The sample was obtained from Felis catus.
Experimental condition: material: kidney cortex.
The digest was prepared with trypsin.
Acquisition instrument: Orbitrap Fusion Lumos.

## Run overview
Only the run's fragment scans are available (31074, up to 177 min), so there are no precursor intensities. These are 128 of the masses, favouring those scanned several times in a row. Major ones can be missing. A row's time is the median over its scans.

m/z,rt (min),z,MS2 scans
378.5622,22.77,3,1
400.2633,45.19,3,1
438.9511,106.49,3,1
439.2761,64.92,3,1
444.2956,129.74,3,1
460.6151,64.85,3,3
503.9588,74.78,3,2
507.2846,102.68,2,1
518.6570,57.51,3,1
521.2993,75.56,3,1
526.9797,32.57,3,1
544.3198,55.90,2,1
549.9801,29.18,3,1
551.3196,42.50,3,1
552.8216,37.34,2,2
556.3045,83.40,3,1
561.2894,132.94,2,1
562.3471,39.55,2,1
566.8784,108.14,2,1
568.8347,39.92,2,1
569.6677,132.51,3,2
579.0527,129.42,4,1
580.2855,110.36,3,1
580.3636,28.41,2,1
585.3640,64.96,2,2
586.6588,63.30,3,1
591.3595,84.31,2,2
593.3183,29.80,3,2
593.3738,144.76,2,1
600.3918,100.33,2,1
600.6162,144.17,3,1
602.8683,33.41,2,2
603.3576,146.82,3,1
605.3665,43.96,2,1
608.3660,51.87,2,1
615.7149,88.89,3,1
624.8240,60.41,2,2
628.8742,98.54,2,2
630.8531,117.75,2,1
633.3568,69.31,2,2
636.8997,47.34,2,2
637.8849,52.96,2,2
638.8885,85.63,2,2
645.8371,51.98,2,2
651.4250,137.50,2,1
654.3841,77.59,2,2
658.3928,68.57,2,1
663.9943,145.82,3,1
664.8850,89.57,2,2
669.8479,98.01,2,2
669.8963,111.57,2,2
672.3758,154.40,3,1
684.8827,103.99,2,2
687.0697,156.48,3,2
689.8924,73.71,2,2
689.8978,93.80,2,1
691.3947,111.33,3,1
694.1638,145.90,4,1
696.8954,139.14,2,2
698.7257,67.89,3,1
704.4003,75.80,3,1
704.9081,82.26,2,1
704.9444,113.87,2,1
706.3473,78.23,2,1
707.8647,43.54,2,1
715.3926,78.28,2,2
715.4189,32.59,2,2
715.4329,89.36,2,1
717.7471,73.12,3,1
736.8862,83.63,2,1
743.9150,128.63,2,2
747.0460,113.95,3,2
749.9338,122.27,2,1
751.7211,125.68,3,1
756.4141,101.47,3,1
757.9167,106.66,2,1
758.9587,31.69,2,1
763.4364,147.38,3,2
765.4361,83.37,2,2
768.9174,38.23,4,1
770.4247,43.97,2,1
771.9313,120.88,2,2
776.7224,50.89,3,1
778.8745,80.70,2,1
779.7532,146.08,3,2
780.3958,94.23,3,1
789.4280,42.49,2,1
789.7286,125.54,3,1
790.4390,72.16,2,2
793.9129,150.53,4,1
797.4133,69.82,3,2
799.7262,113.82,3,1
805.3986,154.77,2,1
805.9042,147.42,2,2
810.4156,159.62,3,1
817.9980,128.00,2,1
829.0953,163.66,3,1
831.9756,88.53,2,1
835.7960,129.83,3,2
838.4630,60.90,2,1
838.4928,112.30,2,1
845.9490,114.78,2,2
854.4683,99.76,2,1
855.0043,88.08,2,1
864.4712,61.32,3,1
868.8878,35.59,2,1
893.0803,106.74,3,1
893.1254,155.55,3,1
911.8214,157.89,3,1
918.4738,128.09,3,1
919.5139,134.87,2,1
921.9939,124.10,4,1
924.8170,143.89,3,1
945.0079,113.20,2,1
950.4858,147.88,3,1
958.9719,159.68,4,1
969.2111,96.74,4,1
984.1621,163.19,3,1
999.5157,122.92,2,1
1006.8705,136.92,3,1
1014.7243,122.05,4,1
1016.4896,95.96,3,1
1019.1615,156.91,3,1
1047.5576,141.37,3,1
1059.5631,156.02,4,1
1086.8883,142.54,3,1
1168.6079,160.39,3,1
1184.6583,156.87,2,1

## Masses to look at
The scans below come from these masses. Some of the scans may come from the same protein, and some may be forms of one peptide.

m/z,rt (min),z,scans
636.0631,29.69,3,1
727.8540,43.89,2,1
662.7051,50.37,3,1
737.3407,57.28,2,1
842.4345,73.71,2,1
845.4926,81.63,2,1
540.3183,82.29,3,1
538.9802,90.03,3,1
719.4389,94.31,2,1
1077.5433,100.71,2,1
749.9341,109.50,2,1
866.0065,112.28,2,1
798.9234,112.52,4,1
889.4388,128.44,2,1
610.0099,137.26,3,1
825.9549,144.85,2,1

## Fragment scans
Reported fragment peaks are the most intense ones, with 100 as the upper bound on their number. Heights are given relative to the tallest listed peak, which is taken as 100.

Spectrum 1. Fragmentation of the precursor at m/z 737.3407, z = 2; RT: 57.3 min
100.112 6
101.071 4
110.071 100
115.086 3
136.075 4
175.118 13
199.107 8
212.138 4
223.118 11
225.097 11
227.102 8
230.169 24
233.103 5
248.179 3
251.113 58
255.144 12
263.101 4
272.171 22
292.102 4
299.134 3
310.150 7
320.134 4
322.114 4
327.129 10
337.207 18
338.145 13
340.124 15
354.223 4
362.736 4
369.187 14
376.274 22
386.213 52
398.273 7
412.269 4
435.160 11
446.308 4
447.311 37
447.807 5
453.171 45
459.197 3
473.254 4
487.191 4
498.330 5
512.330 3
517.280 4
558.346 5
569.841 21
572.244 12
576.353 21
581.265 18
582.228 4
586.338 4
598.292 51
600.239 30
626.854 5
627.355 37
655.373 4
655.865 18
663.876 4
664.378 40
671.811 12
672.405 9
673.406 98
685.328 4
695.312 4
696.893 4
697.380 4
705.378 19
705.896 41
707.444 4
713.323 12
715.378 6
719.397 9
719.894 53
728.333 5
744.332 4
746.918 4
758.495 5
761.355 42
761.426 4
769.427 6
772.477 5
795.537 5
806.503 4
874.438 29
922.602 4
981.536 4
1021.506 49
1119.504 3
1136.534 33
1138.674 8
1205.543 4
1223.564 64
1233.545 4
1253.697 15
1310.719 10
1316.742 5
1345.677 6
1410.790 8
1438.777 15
Annotated peaks: y1 at 175.118; y2 at 272.171; y3 at 386.213; y5 at 598.292; y6 at 761.355; y7 at 874.438; y8 at 1021.506; y9 at 1136.534; y10 at 1223.564; b2 at 251.113; b3 at 338.145; b4 at 453.171; b5 at 600.239; b6 at 713.323; y2-NH3 at 255.144; y3-NH3 at 369.187; y5-NH3 at 581.265; y6-NH3 at 744.332; y9-NH3 at 1119.504; y11-H2O(2+) at 671.811; b2-H2O at 233.103; b3-H2O at 320.134; b4-H2O at 435.160; b5-H2O at 582.228; b6-H2O at 695.312; a2 at 223.118; a3 at 310.150; a5 at 572.244; a6 at 685.328; parent-H2O(2+) at 728.333; internal HS at 225.097; internal DF at 263.101; internal HSD-H2O at 322.114; internal PDN at 327.129; internal HSD at 340.124; internal HSDF at 487.191; imm. H at 110.071; imm. Y at 136.075
Candidate: [Acetyl]-AHSDFLYPDNPR
Match probability: 99%
Alternative assignments: nothing close
Protein: Single-pass membrane protein with coiled-coil domains 3 (SMCO3, A0ABI7ZVH3)

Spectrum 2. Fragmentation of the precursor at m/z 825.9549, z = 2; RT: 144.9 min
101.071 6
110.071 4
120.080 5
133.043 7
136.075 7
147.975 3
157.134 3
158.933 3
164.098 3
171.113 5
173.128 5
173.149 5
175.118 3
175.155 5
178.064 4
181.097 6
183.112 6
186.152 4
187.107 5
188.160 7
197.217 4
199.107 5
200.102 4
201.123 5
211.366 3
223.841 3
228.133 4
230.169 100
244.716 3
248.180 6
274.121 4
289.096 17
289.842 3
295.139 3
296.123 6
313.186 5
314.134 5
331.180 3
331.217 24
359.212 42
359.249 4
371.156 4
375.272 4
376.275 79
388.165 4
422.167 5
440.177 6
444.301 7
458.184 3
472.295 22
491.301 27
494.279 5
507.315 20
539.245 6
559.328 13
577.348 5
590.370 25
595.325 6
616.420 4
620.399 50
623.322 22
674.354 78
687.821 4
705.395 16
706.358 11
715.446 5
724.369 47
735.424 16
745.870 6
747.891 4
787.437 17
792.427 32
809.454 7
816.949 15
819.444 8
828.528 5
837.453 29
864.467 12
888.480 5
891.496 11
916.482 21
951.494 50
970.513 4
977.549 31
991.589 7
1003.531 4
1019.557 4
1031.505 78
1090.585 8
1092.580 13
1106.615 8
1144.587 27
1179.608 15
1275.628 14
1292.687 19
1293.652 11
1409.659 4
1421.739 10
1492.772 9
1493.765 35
Annotated peaks: y1 at 376.275; y2 at 507.315; y3 at 620.399; y4 at 735.424; y5 at 864.467; y6 at 977.549; y7 at 1092.580; y8 at 1179.608; y9 at 1292.687; b1 at 359.212; b2 at 472.295; b3 at 559.328; b4 at 674.354; b5 at 787.437; b6 at 916.482; b7 at 1031.505; b8 at 1144.587; b9 at 1275.628; y1-NH3 at 359.249; a1 at 331.217; a2 at 444.301; a6 at 888.480; parent-H2O(2+) at 816.949; internal LS-CO at 173.128; internal LS-H2O at 183.112; internal LS at 201.123; cleaved tag at 230.169
Candidate: [TMT6plex]-ELSDLEDLMK[TMT6plex]
Match probability: 99%
Alternative assignments: nothing close
Protein: VOC domain-containing protein (CALB2, A0ABI8ANG1)

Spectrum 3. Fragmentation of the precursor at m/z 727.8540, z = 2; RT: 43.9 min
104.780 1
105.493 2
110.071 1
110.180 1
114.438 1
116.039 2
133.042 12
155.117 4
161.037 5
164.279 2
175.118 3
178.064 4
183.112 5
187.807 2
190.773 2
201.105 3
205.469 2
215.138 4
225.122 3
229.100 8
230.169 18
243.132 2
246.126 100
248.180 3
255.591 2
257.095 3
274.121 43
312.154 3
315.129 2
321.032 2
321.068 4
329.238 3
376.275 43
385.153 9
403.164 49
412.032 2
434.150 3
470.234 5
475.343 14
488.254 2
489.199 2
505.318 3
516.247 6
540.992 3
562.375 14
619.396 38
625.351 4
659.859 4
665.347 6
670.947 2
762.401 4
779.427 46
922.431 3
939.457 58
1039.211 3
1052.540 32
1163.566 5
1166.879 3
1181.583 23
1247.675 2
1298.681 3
Annotated peaks: y1 at 376.275; y2 at 475.343; y3 at 562.375; y4 at 619.396; y5 at 779.427; y6 at 939.457; y6(2+) at 470.234; y7 at 1052.540; y8 at 1181.583; b2 at 274.121; b3 at 403.164; b4 at 516.247; y5-NH3 at 762.401; y6-NH3 at 922.431; y8-H2O at 1163.566; b3-H2O at 385.153; a1 at 133.042; a2 at 246.126; a4 at 488.254; internal IE-CO at 215.138; internal IE-H2O at 225.122; internal IE at 243.132; internal C[Carbamidomethyl]C[Carbamidomethyl] at 321.068; internal LC[Carbamidomethyl]C[Carbamidomethyl] at 434.150; cleaved tag at 230.169
Candidate: C[Carbamidomethyl]IELC[Carbamidomethyl]C[Carbamidomethyl]GSVK[TMT6plex]
Match probability: 99%
Alternative assignments: nothing close
Protein: Sodium/potassium-transporting ATPase subunit alpha (ATP1A1, A0ABI8A2Q4)

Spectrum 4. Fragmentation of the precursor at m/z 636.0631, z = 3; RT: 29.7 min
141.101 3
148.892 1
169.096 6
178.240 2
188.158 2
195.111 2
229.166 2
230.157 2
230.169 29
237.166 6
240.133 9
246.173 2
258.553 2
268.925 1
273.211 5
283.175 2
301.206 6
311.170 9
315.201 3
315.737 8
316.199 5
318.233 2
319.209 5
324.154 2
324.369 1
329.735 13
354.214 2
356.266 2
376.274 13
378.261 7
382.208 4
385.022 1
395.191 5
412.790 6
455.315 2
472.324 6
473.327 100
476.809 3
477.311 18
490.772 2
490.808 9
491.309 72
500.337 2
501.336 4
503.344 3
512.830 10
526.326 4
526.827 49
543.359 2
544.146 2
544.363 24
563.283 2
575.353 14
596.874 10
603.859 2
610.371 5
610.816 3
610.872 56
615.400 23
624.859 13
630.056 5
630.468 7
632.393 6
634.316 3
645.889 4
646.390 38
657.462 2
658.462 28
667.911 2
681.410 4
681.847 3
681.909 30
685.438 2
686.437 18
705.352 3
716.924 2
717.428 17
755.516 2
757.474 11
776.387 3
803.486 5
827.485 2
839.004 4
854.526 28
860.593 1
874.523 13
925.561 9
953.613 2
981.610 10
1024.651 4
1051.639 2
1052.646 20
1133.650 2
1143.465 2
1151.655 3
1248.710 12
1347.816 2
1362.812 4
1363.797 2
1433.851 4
Annotated peaks: y1 at 376.274; y2 at 473.327; y2(2+) at 237.166; y3 at 544.363; y4 at 615.400; y5 at 686.437; y6 at 757.474; y7 at 854.526; y8 at 925.561; y10 at 1151.655; y11 at 1248.710; y11(2+) at 624.859; y12(2+) at 803.486; b1 at 301.206; b2 at 658.462; b2(2+) at 329.735; b3 at 755.516; b3(2+) at 378.261; b5 at 981.610; b5(2+) at 491.309; b6 at 1052.646; b6(2+) at 526.827; b7(2+) at 575.353; b8(2+) at 610.872; b9(2+) at 646.390; b10 at 1362.812; b10(2+) at 681.909; b11 at 1433.851; b11(2+) at 717.428; y2-H2O at 455.315; y10-H2O at 1133.650; a1 at 273.211; a2 at 630.468; a5 at 953.613; a6 at 1024.651; parent-H2O(3+) at 630.056; internal AP-CO at 141.101; internal AP at 169.096; internal PP at 195.111; internal APA at 240.133; internal APAA at 311.170; internal PPE at 324.154; internal PAAAA at 382.208; internal PPEA at 395.191; internal PPEAPA at 563.283; internal K[TMT6plex]PPE at 681.410; cleaved tag at 230.169
Candidate: [TMT6plex]-AK[TMT6plex]PPEAPAAAAPK[TMT6plex]
Match probability: 99%
Alternative assignments: nothing close
Protein: Dihydrolipoyllysine-residue succinyltransferase component of 2-oxoglutarate dehydrogenase complex, mitochondrial (DLST, A0ABI8ACZ6)

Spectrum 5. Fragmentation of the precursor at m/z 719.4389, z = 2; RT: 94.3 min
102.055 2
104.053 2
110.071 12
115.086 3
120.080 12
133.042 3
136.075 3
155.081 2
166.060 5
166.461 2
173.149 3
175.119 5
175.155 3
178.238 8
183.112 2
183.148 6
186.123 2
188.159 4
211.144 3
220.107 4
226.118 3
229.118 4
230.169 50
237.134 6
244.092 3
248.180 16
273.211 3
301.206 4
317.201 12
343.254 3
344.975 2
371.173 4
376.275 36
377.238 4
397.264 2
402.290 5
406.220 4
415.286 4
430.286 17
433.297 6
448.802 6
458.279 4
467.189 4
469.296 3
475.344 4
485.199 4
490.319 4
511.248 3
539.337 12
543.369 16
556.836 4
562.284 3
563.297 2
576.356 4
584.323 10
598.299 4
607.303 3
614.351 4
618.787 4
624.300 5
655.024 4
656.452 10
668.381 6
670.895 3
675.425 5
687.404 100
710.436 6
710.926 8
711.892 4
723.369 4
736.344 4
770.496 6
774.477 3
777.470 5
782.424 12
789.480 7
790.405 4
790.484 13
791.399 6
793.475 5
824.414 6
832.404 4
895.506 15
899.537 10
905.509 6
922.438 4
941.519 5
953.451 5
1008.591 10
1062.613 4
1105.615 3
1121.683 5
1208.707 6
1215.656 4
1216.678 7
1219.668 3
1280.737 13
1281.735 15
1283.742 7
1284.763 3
Annotated peaks: y1 at 376.275; y2 at 539.337; y3 at 668.381; y4 at 782.424; y5 at 895.506; y6 at 1008.591; y7 at 1121.683; b1 at 317.201; b2 at 430.286; b3 at 543.369; b4 at 656.452; b5 at 770.496; b6 at 899.537; a2 at 402.290; parent-H2O(2+) at 710.436; parent-NH3(2+) at 710.926; imm. E at 102.055; imm. Y at 136.075; cleaved tag at 230.169
Candidate: [TMT6plex]-SIILNEYK[TMT6plex]
Match probability: 99%
Alternative assignments: nothing close
Protein: polyribonucleotide nucleotidyltransferase (PNPT1, A0ABI7VQZ0)

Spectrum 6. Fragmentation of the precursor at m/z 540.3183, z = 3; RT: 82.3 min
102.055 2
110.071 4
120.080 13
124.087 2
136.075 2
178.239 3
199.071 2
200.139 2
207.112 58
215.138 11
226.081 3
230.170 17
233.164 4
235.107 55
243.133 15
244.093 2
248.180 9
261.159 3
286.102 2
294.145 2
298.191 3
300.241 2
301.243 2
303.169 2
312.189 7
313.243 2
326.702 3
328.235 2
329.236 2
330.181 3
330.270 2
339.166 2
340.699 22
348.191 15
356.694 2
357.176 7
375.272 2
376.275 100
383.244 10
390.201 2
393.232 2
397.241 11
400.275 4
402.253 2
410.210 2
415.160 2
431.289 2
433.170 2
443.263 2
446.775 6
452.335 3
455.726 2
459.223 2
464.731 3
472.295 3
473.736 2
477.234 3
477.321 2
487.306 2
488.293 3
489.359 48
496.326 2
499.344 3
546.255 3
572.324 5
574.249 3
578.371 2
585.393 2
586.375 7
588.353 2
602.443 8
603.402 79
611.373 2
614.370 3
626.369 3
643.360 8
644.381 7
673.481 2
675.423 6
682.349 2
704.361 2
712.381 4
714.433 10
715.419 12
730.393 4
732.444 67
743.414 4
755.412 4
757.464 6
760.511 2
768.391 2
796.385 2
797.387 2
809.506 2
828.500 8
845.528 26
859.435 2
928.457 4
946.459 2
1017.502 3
Annotated peaks: y1 at 376.275; y2 at 489.359; y3 at 602.443; y4 at 673.481; y5 at 760.511; b1 at 329.236; b2 at 400.275; b4 at 572.324; b5 at 643.360; b6 at 730.393; b7 at 859.435; b8 at 946.459; b9 at 1017.502; b6-H2O at 712.381; b8-H2O at 928.457; a1 at 301.243; internal AGD at 244.093; imm. E at 102.055; cleaved tag at 230.170
Candidate: [TMT6plex]-VAGDASESALLK[TMT6plex]
Match probability: 99%
Alternative assignments: nothing close
Protein: Sodium/potassium-transporting ATPase subunit alpha (ATP1A1, A0ABI8A2Q4)

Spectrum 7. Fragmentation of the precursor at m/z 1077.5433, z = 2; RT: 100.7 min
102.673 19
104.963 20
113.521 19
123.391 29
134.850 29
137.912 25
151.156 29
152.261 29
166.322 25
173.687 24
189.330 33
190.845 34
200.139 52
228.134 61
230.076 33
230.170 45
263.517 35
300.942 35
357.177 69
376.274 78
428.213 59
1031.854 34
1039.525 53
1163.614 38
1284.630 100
Annotated peaks: y1 at 376.274; y7 at 1039.525; y10 at 1284.630; b2 at 228.134; b3 at 357.177; b4 at 428.213; a2 at 200.139; cleaved tag at 230.170
Candidate: NLEAVETLGSTSTIC[Carbamidomethyl]SDK[TMT6plex]
Match probability: 90%
Alternative assignments: nothing close
Protein: Sodium/potassium-transporting ATPase subunit alpha (ATP1A1, A0ABI8A2Q4)

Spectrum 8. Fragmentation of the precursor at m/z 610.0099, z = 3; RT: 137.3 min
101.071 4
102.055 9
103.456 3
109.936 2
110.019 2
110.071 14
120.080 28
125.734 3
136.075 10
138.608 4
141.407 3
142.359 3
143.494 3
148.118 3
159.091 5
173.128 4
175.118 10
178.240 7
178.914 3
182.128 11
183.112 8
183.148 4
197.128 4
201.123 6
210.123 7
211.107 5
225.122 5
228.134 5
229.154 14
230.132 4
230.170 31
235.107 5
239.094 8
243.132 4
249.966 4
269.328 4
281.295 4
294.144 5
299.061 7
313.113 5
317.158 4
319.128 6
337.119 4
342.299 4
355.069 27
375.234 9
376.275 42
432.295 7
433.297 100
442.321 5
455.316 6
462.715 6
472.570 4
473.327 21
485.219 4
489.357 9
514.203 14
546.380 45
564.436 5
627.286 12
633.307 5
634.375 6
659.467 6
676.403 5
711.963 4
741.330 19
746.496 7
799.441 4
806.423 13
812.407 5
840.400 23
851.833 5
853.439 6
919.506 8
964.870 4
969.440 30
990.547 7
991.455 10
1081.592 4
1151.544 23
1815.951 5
Annotated peaks: y1 at 376.275; y2 at 433.297; y3 at 546.380; y4 at 659.467; y5 at 746.496; b4 at 514.203; b5 at 627.286; b6 at 741.330; b7 at 840.400; b8 at 969.440; b8(2+) at 485.219; b10-H2O at 1151.544; b11-NH3(2+) at 633.307; a2 at 235.107; a7 at 812.407; internal LS-CO at 173.128; internal LS-H2O at 183.112; internal LS at 201.123; internal EL-H2O at 225.122; internal IN at 228.134; internal EL at 243.132; imm. E at 102.055; imm. H at 110.071; imm. F at 120.080; cleaved tag at 230.170
Candidate: DFNHINVELSLLGK[TMT6plex]
Match probability: 99%
Alternative assignments: nothing close
Protein: Large ribosomal subunit protein uL6 (RPL9, A0ABI7YIU2)

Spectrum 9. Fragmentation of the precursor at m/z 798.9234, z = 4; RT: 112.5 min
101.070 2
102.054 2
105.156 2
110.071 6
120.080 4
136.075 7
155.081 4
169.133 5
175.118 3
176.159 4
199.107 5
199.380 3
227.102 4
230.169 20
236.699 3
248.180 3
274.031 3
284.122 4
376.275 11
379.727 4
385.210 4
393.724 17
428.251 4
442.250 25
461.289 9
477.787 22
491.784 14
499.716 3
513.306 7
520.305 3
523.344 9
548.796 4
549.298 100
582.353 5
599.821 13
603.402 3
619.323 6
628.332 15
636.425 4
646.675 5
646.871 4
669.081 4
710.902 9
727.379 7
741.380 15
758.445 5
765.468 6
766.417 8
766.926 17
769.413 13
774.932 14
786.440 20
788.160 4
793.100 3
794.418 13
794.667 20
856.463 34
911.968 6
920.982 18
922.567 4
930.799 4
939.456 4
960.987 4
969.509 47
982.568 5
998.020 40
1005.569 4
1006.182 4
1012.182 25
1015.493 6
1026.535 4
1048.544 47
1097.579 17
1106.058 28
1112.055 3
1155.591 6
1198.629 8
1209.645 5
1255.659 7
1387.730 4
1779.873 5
Annotated peaks: y1 at 376.275; y2 at 523.344; y3 at 636.425; y4 at 765.468; y5(2+) at 461.289; y7(2+) at 582.353; y8(2+) at 646.871; y9(2+) at 710.902; y10(2+) at 774.932; y11(2+) at 856.463; y12(2+) at 920.982; y13(2+) at 969.509; y13(3+) at 646.675; y14(2+) at 998.020; y15(2+) at 1048.544; y16(2+) at 1106.058; y17(2+) at 1155.591; b6 at 786.440; b6(2+) at 393.724; b7(2+) at 442.250; b8 at 982.568; b8(2+) at 491.784; b9 at 1097.579; b9(2+) at 549.298; b10 at 1198.629; b10(2+) at 599.821; b11 at 1255.659; b11(2+) at 628.332; b13(2+) at 741.380; b17(2+) at 1015.493; y10-NH3(2+) at 766.417; b6-NH3 at 769.413; b6-NH3(2+) at 385.210; b11-H2O(2+) at 619.323; a6 at 758.445; parent-H2O(4+) at 794.418; parent-NH3(4+) at 794.667; internal GP at 155.081; internal PE-CO at 199.107; internal PE at 227.102; internal GPE at 284.122; imm. Q at 101.070; imm. E at 102.054; imm. F at 120.080; imm. Y at 136.075; cleaved tag at 230.169
Candidate: [TMT6plex]-RQASGGPVDTGPEYQQELERELFK[TMT6plex]
Match probability: 99%
Alternative assignments: nothing close
Protein: ATP synthase peripheral stalk subunit F6, mitochondrial (ATP5PF, A0ABI7YEX0)

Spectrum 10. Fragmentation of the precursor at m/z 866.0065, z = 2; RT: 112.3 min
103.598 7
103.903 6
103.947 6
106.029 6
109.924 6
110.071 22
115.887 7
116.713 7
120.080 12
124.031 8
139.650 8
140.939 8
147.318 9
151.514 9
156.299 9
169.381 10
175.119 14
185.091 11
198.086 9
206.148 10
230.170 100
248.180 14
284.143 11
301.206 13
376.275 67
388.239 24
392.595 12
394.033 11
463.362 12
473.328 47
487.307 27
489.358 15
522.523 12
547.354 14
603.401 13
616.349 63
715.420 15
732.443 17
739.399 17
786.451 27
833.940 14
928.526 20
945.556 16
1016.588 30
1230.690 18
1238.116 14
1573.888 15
Annotated peaks: y1 at 376.275; y2 at 489.358; y3 at 603.401; y4 at 732.443; y7 at 945.556; y8 at 1016.588; y10 at 1230.690; b1 at 301.206; b2 at 388.239; b4 at 616.349; b5 at 715.420; b6 at 786.451; b8 at 928.526; a3 at 473.328; cleaved tag at 230.170
Candidate: [TMT6plex]-ASIDVAAAAENIK[TMT6plex]
Match probability: 99%
Alternative assignments: nothing close
Protein: Integrin subunit alpha 6 (ITGA6, A0ABI7ZUC6)

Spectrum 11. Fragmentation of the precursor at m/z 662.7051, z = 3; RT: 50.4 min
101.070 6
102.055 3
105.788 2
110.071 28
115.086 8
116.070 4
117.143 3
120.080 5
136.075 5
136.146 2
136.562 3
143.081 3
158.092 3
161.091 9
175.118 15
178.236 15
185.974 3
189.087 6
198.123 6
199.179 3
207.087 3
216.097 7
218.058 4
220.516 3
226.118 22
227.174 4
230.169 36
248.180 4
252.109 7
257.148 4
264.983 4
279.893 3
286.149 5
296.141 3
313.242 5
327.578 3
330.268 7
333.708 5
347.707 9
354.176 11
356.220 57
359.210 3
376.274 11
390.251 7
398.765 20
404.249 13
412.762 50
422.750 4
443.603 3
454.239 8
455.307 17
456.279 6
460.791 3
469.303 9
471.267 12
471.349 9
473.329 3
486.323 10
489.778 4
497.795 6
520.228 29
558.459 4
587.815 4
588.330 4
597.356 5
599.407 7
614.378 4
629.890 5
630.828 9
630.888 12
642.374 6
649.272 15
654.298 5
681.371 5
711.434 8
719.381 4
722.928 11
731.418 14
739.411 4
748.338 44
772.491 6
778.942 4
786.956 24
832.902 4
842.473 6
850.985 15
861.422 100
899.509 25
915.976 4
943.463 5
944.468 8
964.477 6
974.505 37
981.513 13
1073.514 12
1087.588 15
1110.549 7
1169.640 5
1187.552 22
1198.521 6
Annotated peaks: y1 at 175.118; y4 at 520.228; y5 at 649.272; y6 at 748.338; y7 at 861.422; y8 at 974.505; y9 at 1087.588; y10(2+) at 722.928; y11(2+) at 786.956; y12(2+) at 850.985; b2 at 189.087; b6 at 899.509; b13(2+) at 842.473; y1-NH3 at 158.092; y2-NH3 at 286.149; b7-H2O(2+) at 497.795; a2 at 161.091; internal PQQ at 354.176; internal QK[TMT6plex]L at 599.407; internal QQK[TMT6plex] at 614.378; internal PQQK[TMT6plex] at 711.434; imm. Q at 101.070; imm. E at 102.055; cleaved tag at 230.169
Candidate: TSPQQK[TMT6plex]LIIVEGC[Carbamidomethyl]QR
Match probability: 99%
Alternative assignments: nothing close
Protein: Sodium/potassium-transporting ATPase subunit alpha (ATP1A1, A0ABI8A2Q4)

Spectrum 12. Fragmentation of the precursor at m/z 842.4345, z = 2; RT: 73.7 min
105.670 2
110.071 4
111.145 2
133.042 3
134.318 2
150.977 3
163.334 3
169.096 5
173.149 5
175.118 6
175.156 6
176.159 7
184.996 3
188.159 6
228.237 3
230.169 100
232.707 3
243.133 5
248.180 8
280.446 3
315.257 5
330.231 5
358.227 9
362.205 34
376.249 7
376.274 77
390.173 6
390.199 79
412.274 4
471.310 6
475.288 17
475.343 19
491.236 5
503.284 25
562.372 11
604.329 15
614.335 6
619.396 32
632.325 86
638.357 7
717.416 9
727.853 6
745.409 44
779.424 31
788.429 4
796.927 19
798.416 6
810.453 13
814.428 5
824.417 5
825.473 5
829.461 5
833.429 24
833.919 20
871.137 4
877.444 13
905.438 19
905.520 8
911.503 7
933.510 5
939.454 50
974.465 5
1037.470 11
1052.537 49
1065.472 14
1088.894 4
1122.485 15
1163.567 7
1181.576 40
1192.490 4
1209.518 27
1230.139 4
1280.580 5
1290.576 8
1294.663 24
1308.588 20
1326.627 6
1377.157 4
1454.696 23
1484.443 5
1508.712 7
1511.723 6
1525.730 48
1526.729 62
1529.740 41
Against scan 3, the neutral mass is about 229.16 Da heavier. Recurring here: that scan's y1, y2, y3, y4, y5, y6, y7 and y8. Shifted by that mass: scan 3's b2 to 503.284, b3 to 632.325, b4 to 745.409.
Annotated peaks: y1 at 376.274; y2 at 475.343; y3 at 562.372; y4 at 619.396; y5 at 779.424; y6 at 939.454; y7 at 1052.537; y8 at 1181.576; y9 at 1294.663; b1 at 390.199; b2 at 503.284; b3 at 632.325; b4 at 745.409; b5 at 905.438; b6 at 1065.472; b7 at 1122.485; b8 at 1209.518; b9 at 1308.588; y8-H2O at 1163.567; b9-H2O at 1290.576; a1 at 362.205; a2 at 475.288; a3 at 604.329; a4 at 717.416; a5 at 877.444; a6 at 1037.470; parent-H2O(2+) at 833.429; parent-NH3(2+) at 833.919; internal IE at 243.133; imm. C(cam) at 133.042; cleaved tag at 230.169
Candidate: [TMT6plex]-C[Carbamidomethyl]IELC[Carbamidomethyl]C[Carbamidomethyl]GSVK[TMT6plex]
Match probability: 99%
Alternative assignments: nothing close
Protein: Sodium/potassium-transporting ATPase subunit alpha (ATP1A1, A0ABI8A2Q4)

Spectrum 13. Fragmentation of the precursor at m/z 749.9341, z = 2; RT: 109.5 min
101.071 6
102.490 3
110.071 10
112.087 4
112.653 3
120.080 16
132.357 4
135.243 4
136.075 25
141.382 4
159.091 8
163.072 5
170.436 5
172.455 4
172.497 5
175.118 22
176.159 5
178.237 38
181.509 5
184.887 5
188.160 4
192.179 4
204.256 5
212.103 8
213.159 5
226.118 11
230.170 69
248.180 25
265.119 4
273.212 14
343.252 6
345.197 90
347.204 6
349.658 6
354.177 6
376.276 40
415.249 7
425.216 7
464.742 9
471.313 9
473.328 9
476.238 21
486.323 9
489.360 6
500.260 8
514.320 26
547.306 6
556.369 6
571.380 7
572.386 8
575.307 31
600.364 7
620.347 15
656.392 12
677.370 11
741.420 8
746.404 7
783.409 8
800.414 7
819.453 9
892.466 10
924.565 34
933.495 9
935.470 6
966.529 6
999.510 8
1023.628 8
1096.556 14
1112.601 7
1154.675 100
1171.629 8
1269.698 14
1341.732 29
Annotated peaks: y1 at 175.118; y8 at 924.565; y9 at 1023.628; y10 at 1154.675; b1 at 345.197; b2 at 476.238; b3 at 575.307; b5 at 800.414; b7 at 999.510; b8 at 1112.601; a3 at 547.306; parent-NH3(2+) at 741.420; internal PQQ at 354.177; internal PQQA at 425.216; imm. Q at 101.071; imm. R-NH3 at 112.087; cleaved tag at 230.170
Candidate: [TMT6plex]-N[Deamidated]MVPQQALVIR
Match probability: 99%
Alternative assignments: nothing close
Protein: Sodium/potassium-transporting ATPase subunit alpha (ATP1A1, A0ABI8A2Q4)

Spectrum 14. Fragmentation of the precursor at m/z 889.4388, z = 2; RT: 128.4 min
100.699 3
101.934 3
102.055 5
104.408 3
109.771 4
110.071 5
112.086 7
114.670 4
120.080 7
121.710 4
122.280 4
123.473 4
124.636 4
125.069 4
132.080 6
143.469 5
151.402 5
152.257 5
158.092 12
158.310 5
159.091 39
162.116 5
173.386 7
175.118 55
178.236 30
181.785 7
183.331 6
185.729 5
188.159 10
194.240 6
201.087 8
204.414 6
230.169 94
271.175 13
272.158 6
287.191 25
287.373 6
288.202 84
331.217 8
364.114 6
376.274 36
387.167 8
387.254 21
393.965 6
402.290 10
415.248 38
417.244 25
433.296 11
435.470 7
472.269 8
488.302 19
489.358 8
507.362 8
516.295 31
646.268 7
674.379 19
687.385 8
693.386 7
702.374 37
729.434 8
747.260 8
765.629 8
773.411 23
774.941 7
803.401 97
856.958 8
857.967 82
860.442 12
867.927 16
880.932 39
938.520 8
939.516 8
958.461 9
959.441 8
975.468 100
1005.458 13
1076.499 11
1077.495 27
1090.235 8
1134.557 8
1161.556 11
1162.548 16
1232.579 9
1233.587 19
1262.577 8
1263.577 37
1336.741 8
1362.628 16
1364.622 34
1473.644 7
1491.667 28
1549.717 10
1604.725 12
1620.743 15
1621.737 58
Annotated peaks: y1 at 175.118; y2 at 288.202; y3 at 417.244; y6 at 803.401; y8 at 1005.458; y9 at 1076.499; y10 at 1262.577; y12 at 1491.667; b1 at 287.191; b2 at 415.248; b3 at 516.295; b4 at 702.374; b5 at 773.411; b6 at 860.442; b7 at 975.468; b8 at 1161.556; b9 at 1232.579; y1-NH3 at 158.092; y2-NH3 at 271.175; b11-NH3 at 1473.644; a2 at 387.254; a3 at 488.302; a4 at 674.379; internal AE at 201.087; internal WAE at 387.167; imm. E at 102.055; imm. R-NH3 at 112.086; imm. W at 159.091; cleaved tag at 230.169
Candidate: [TMT6plex]-GQTWASDWAEELR
Match probability: 99%
Alternative assignments: nothing close
Protein: 2-hydroxyacyl-CoA lyase 2 (ILVBL, A0ABI7ZVR3)

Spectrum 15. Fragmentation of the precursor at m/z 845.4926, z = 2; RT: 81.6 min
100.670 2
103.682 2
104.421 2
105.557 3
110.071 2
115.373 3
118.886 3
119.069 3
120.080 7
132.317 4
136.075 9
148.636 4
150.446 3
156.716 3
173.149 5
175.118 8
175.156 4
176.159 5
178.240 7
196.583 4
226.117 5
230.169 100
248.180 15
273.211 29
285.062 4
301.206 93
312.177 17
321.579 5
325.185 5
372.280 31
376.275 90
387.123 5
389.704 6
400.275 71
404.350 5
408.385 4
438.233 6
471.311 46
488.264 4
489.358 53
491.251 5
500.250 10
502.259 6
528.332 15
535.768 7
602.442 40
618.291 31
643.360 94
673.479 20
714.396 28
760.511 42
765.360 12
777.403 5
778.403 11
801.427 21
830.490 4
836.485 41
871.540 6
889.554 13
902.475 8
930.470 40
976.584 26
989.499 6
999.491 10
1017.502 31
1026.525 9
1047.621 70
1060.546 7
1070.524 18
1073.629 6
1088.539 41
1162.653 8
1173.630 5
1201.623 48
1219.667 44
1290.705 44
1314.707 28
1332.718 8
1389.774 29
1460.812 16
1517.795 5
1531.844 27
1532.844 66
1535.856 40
Against scan 6, this peptide measures about 71.04 Da heavier. The peaks in common include that scan's y1, y2, y3, y4 and y5. Moved by the same mass: scan 6's b1 to 400.275 (b2 here), b2 to 471.311 (b3 here), b4 to 643.360 (b5 here), b5 to 714.396 (b6 here), b6 to 801.427 (b7 here).
Annotated peaks: y1 at 376.275; y2 at 489.358; y3 at 602.442; y4 at 673.479; y5 at 760.511; y6 at 889.554; y7 at 976.584; y8 at 1047.621; y9 at 1162.653; y10 at 1219.667; y11 at 1290.705; y12 at 1389.774; b1 at 301.206; b2 at 400.275; b3 at 471.311; b4 at 528.332; b5 at 643.360; b6 at 714.396; b7 at 801.427; b8 at 930.470; b9 at 1017.502; b10 at 1088.539; b11 at 1201.623; b12 at 1314.707; y6-H2O at 871.540; b9-H2O at 999.491; b10-H2O at 1070.524; a1 at 273.211; a2 at 372.280; a8 at 902.475; a10 at 1060.546; a11 at 1173.630; parent-H2O(2+) at 836.485; cleaved tag at 230.169
Candidate: [TMT6plex]-AVAGDASESALLK[TMT6plex]
Match probability: 99%
Alternative assignments: nothing close
Protein: Sodium/potassium-transporting ATPase subunit alpha (ATP1A1, A0ABI8A2Q4)

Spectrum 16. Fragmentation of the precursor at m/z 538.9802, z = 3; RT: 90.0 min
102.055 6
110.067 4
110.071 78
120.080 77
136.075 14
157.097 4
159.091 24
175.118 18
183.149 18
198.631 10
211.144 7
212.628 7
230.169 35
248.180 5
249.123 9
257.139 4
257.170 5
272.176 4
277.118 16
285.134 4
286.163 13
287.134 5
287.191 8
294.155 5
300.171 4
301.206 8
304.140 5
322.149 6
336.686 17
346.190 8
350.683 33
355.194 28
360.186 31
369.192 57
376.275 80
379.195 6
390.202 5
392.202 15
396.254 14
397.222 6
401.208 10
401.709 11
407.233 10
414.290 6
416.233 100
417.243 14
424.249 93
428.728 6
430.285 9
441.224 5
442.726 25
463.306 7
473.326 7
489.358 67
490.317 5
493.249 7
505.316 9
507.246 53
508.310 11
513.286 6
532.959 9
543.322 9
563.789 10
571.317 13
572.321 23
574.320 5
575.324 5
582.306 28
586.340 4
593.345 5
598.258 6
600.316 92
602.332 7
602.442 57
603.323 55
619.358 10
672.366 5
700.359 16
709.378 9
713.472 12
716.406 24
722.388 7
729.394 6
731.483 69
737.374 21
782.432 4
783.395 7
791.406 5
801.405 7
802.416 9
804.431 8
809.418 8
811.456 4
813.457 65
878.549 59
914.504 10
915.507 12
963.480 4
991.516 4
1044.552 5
Annotated peaks: y1 at 376.275; y2 at 489.358; y3 at 602.442; y4 at 731.483; y5 at 878.549; y6(2+) at 508.310; b1 at 301.206; b2 at 416.233; b3 at 513.286; b4 at 600.316; b5 at 737.374; b5(2+) at 369.192; b6(2+) at 442.726; b7(2+) at 507.246; b8(2+) at 563.789; y4-H2O at 713.472; b4-H2O at 582.306; b5-H2O(2+) at 360.186; a4 at 572.321; a5 at 709.378; internal FE-CO at 249.123; internal HF-CO at 257.139; internal FE at 277.118; internal HF at 285.134; internal PSH-H2O at 304.140; internal PSH at 322.149; internal FEL at 390.202; internal PSHFE at 598.258; imm. E at 102.055; imm. H at 110.071; imm. F at 120.080; cleaved tag at 230.169
Candidate: [TMT6plex]-ADPSHFELLK[TMT6plex]
Match probability: 99%
Alternative assignments: nothing close
Protein: Ribosomal protein S6 kinase (RPS6KA1, A0ABI8A485)

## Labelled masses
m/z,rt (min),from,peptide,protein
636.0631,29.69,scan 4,[TMT6plex]-AK[TMT6plex]PPEAPAAAAPK[TMT6plex],DLST
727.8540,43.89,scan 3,C[Carbamidomethyl]IELC[Carbamidomethyl]C[Carbamidomethyl]GSVK[TMT6plex],ATP1A1
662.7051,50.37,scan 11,TSPQQK[TMT6plex]LIIVEGC[Carbamidomethyl]QR,ATP1A1
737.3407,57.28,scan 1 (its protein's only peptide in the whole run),[Acetyl]-AHSDFLYPDNPR,SMCO3 (rests on one peptide)
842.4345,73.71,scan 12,[TMT6plex]-C[Carbamidomethyl]IELC[Carbamidomethyl]C[Carbamidomethyl]GSVK[TMT6plex],ATP1A1
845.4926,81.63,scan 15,[TMT6plex]-AVAGDASESALLK[TMT6plex],ATP1A1
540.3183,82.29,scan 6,[TMT6plex]-VAGDASESALLK[TMT6plex],ATP1A1
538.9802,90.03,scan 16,[TMT6plex]-ADPSHFELLK[TMT6plex],RPS6KA1
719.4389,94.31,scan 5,[TMT6plex]-SIILNEYK[TMT6plex],PNPT1
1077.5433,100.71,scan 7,NLEAVETLGSTSTIC[Carbamidomethyl]SDK[TMT6plex],ATP1A1
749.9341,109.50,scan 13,[TMT6plex]-N[Deamidated]MVPQQALVIR,ATP1A1
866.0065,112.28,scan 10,[TMT6plex]-ASIDVAAAAENIK[TMT6plex],ITGA6
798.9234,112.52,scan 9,[TMT6plex]-RQASGGPVDTGPEYQQELERELFK[TMT6plex],ATP5PF
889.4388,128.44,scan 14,[TMT6plex]-GQTWASDWAEELR,ILVBL
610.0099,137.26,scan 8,DFNHINVELSLLGK[TMT6plex],RPL9
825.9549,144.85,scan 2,[TMT6plex]-ELSDLEDLMK[TMT6plex],CALB2

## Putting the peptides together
- Scans 3, 6, 7, 11, 12, 13 and 15: 6 peptides of Sodium/potassium-transporting ATPase subunit alpha (ATP1A1, A0ABI8A2Q4). These scans cover residues 193-203, 390-407, 476-498 and 723-737 of its 1075 residues.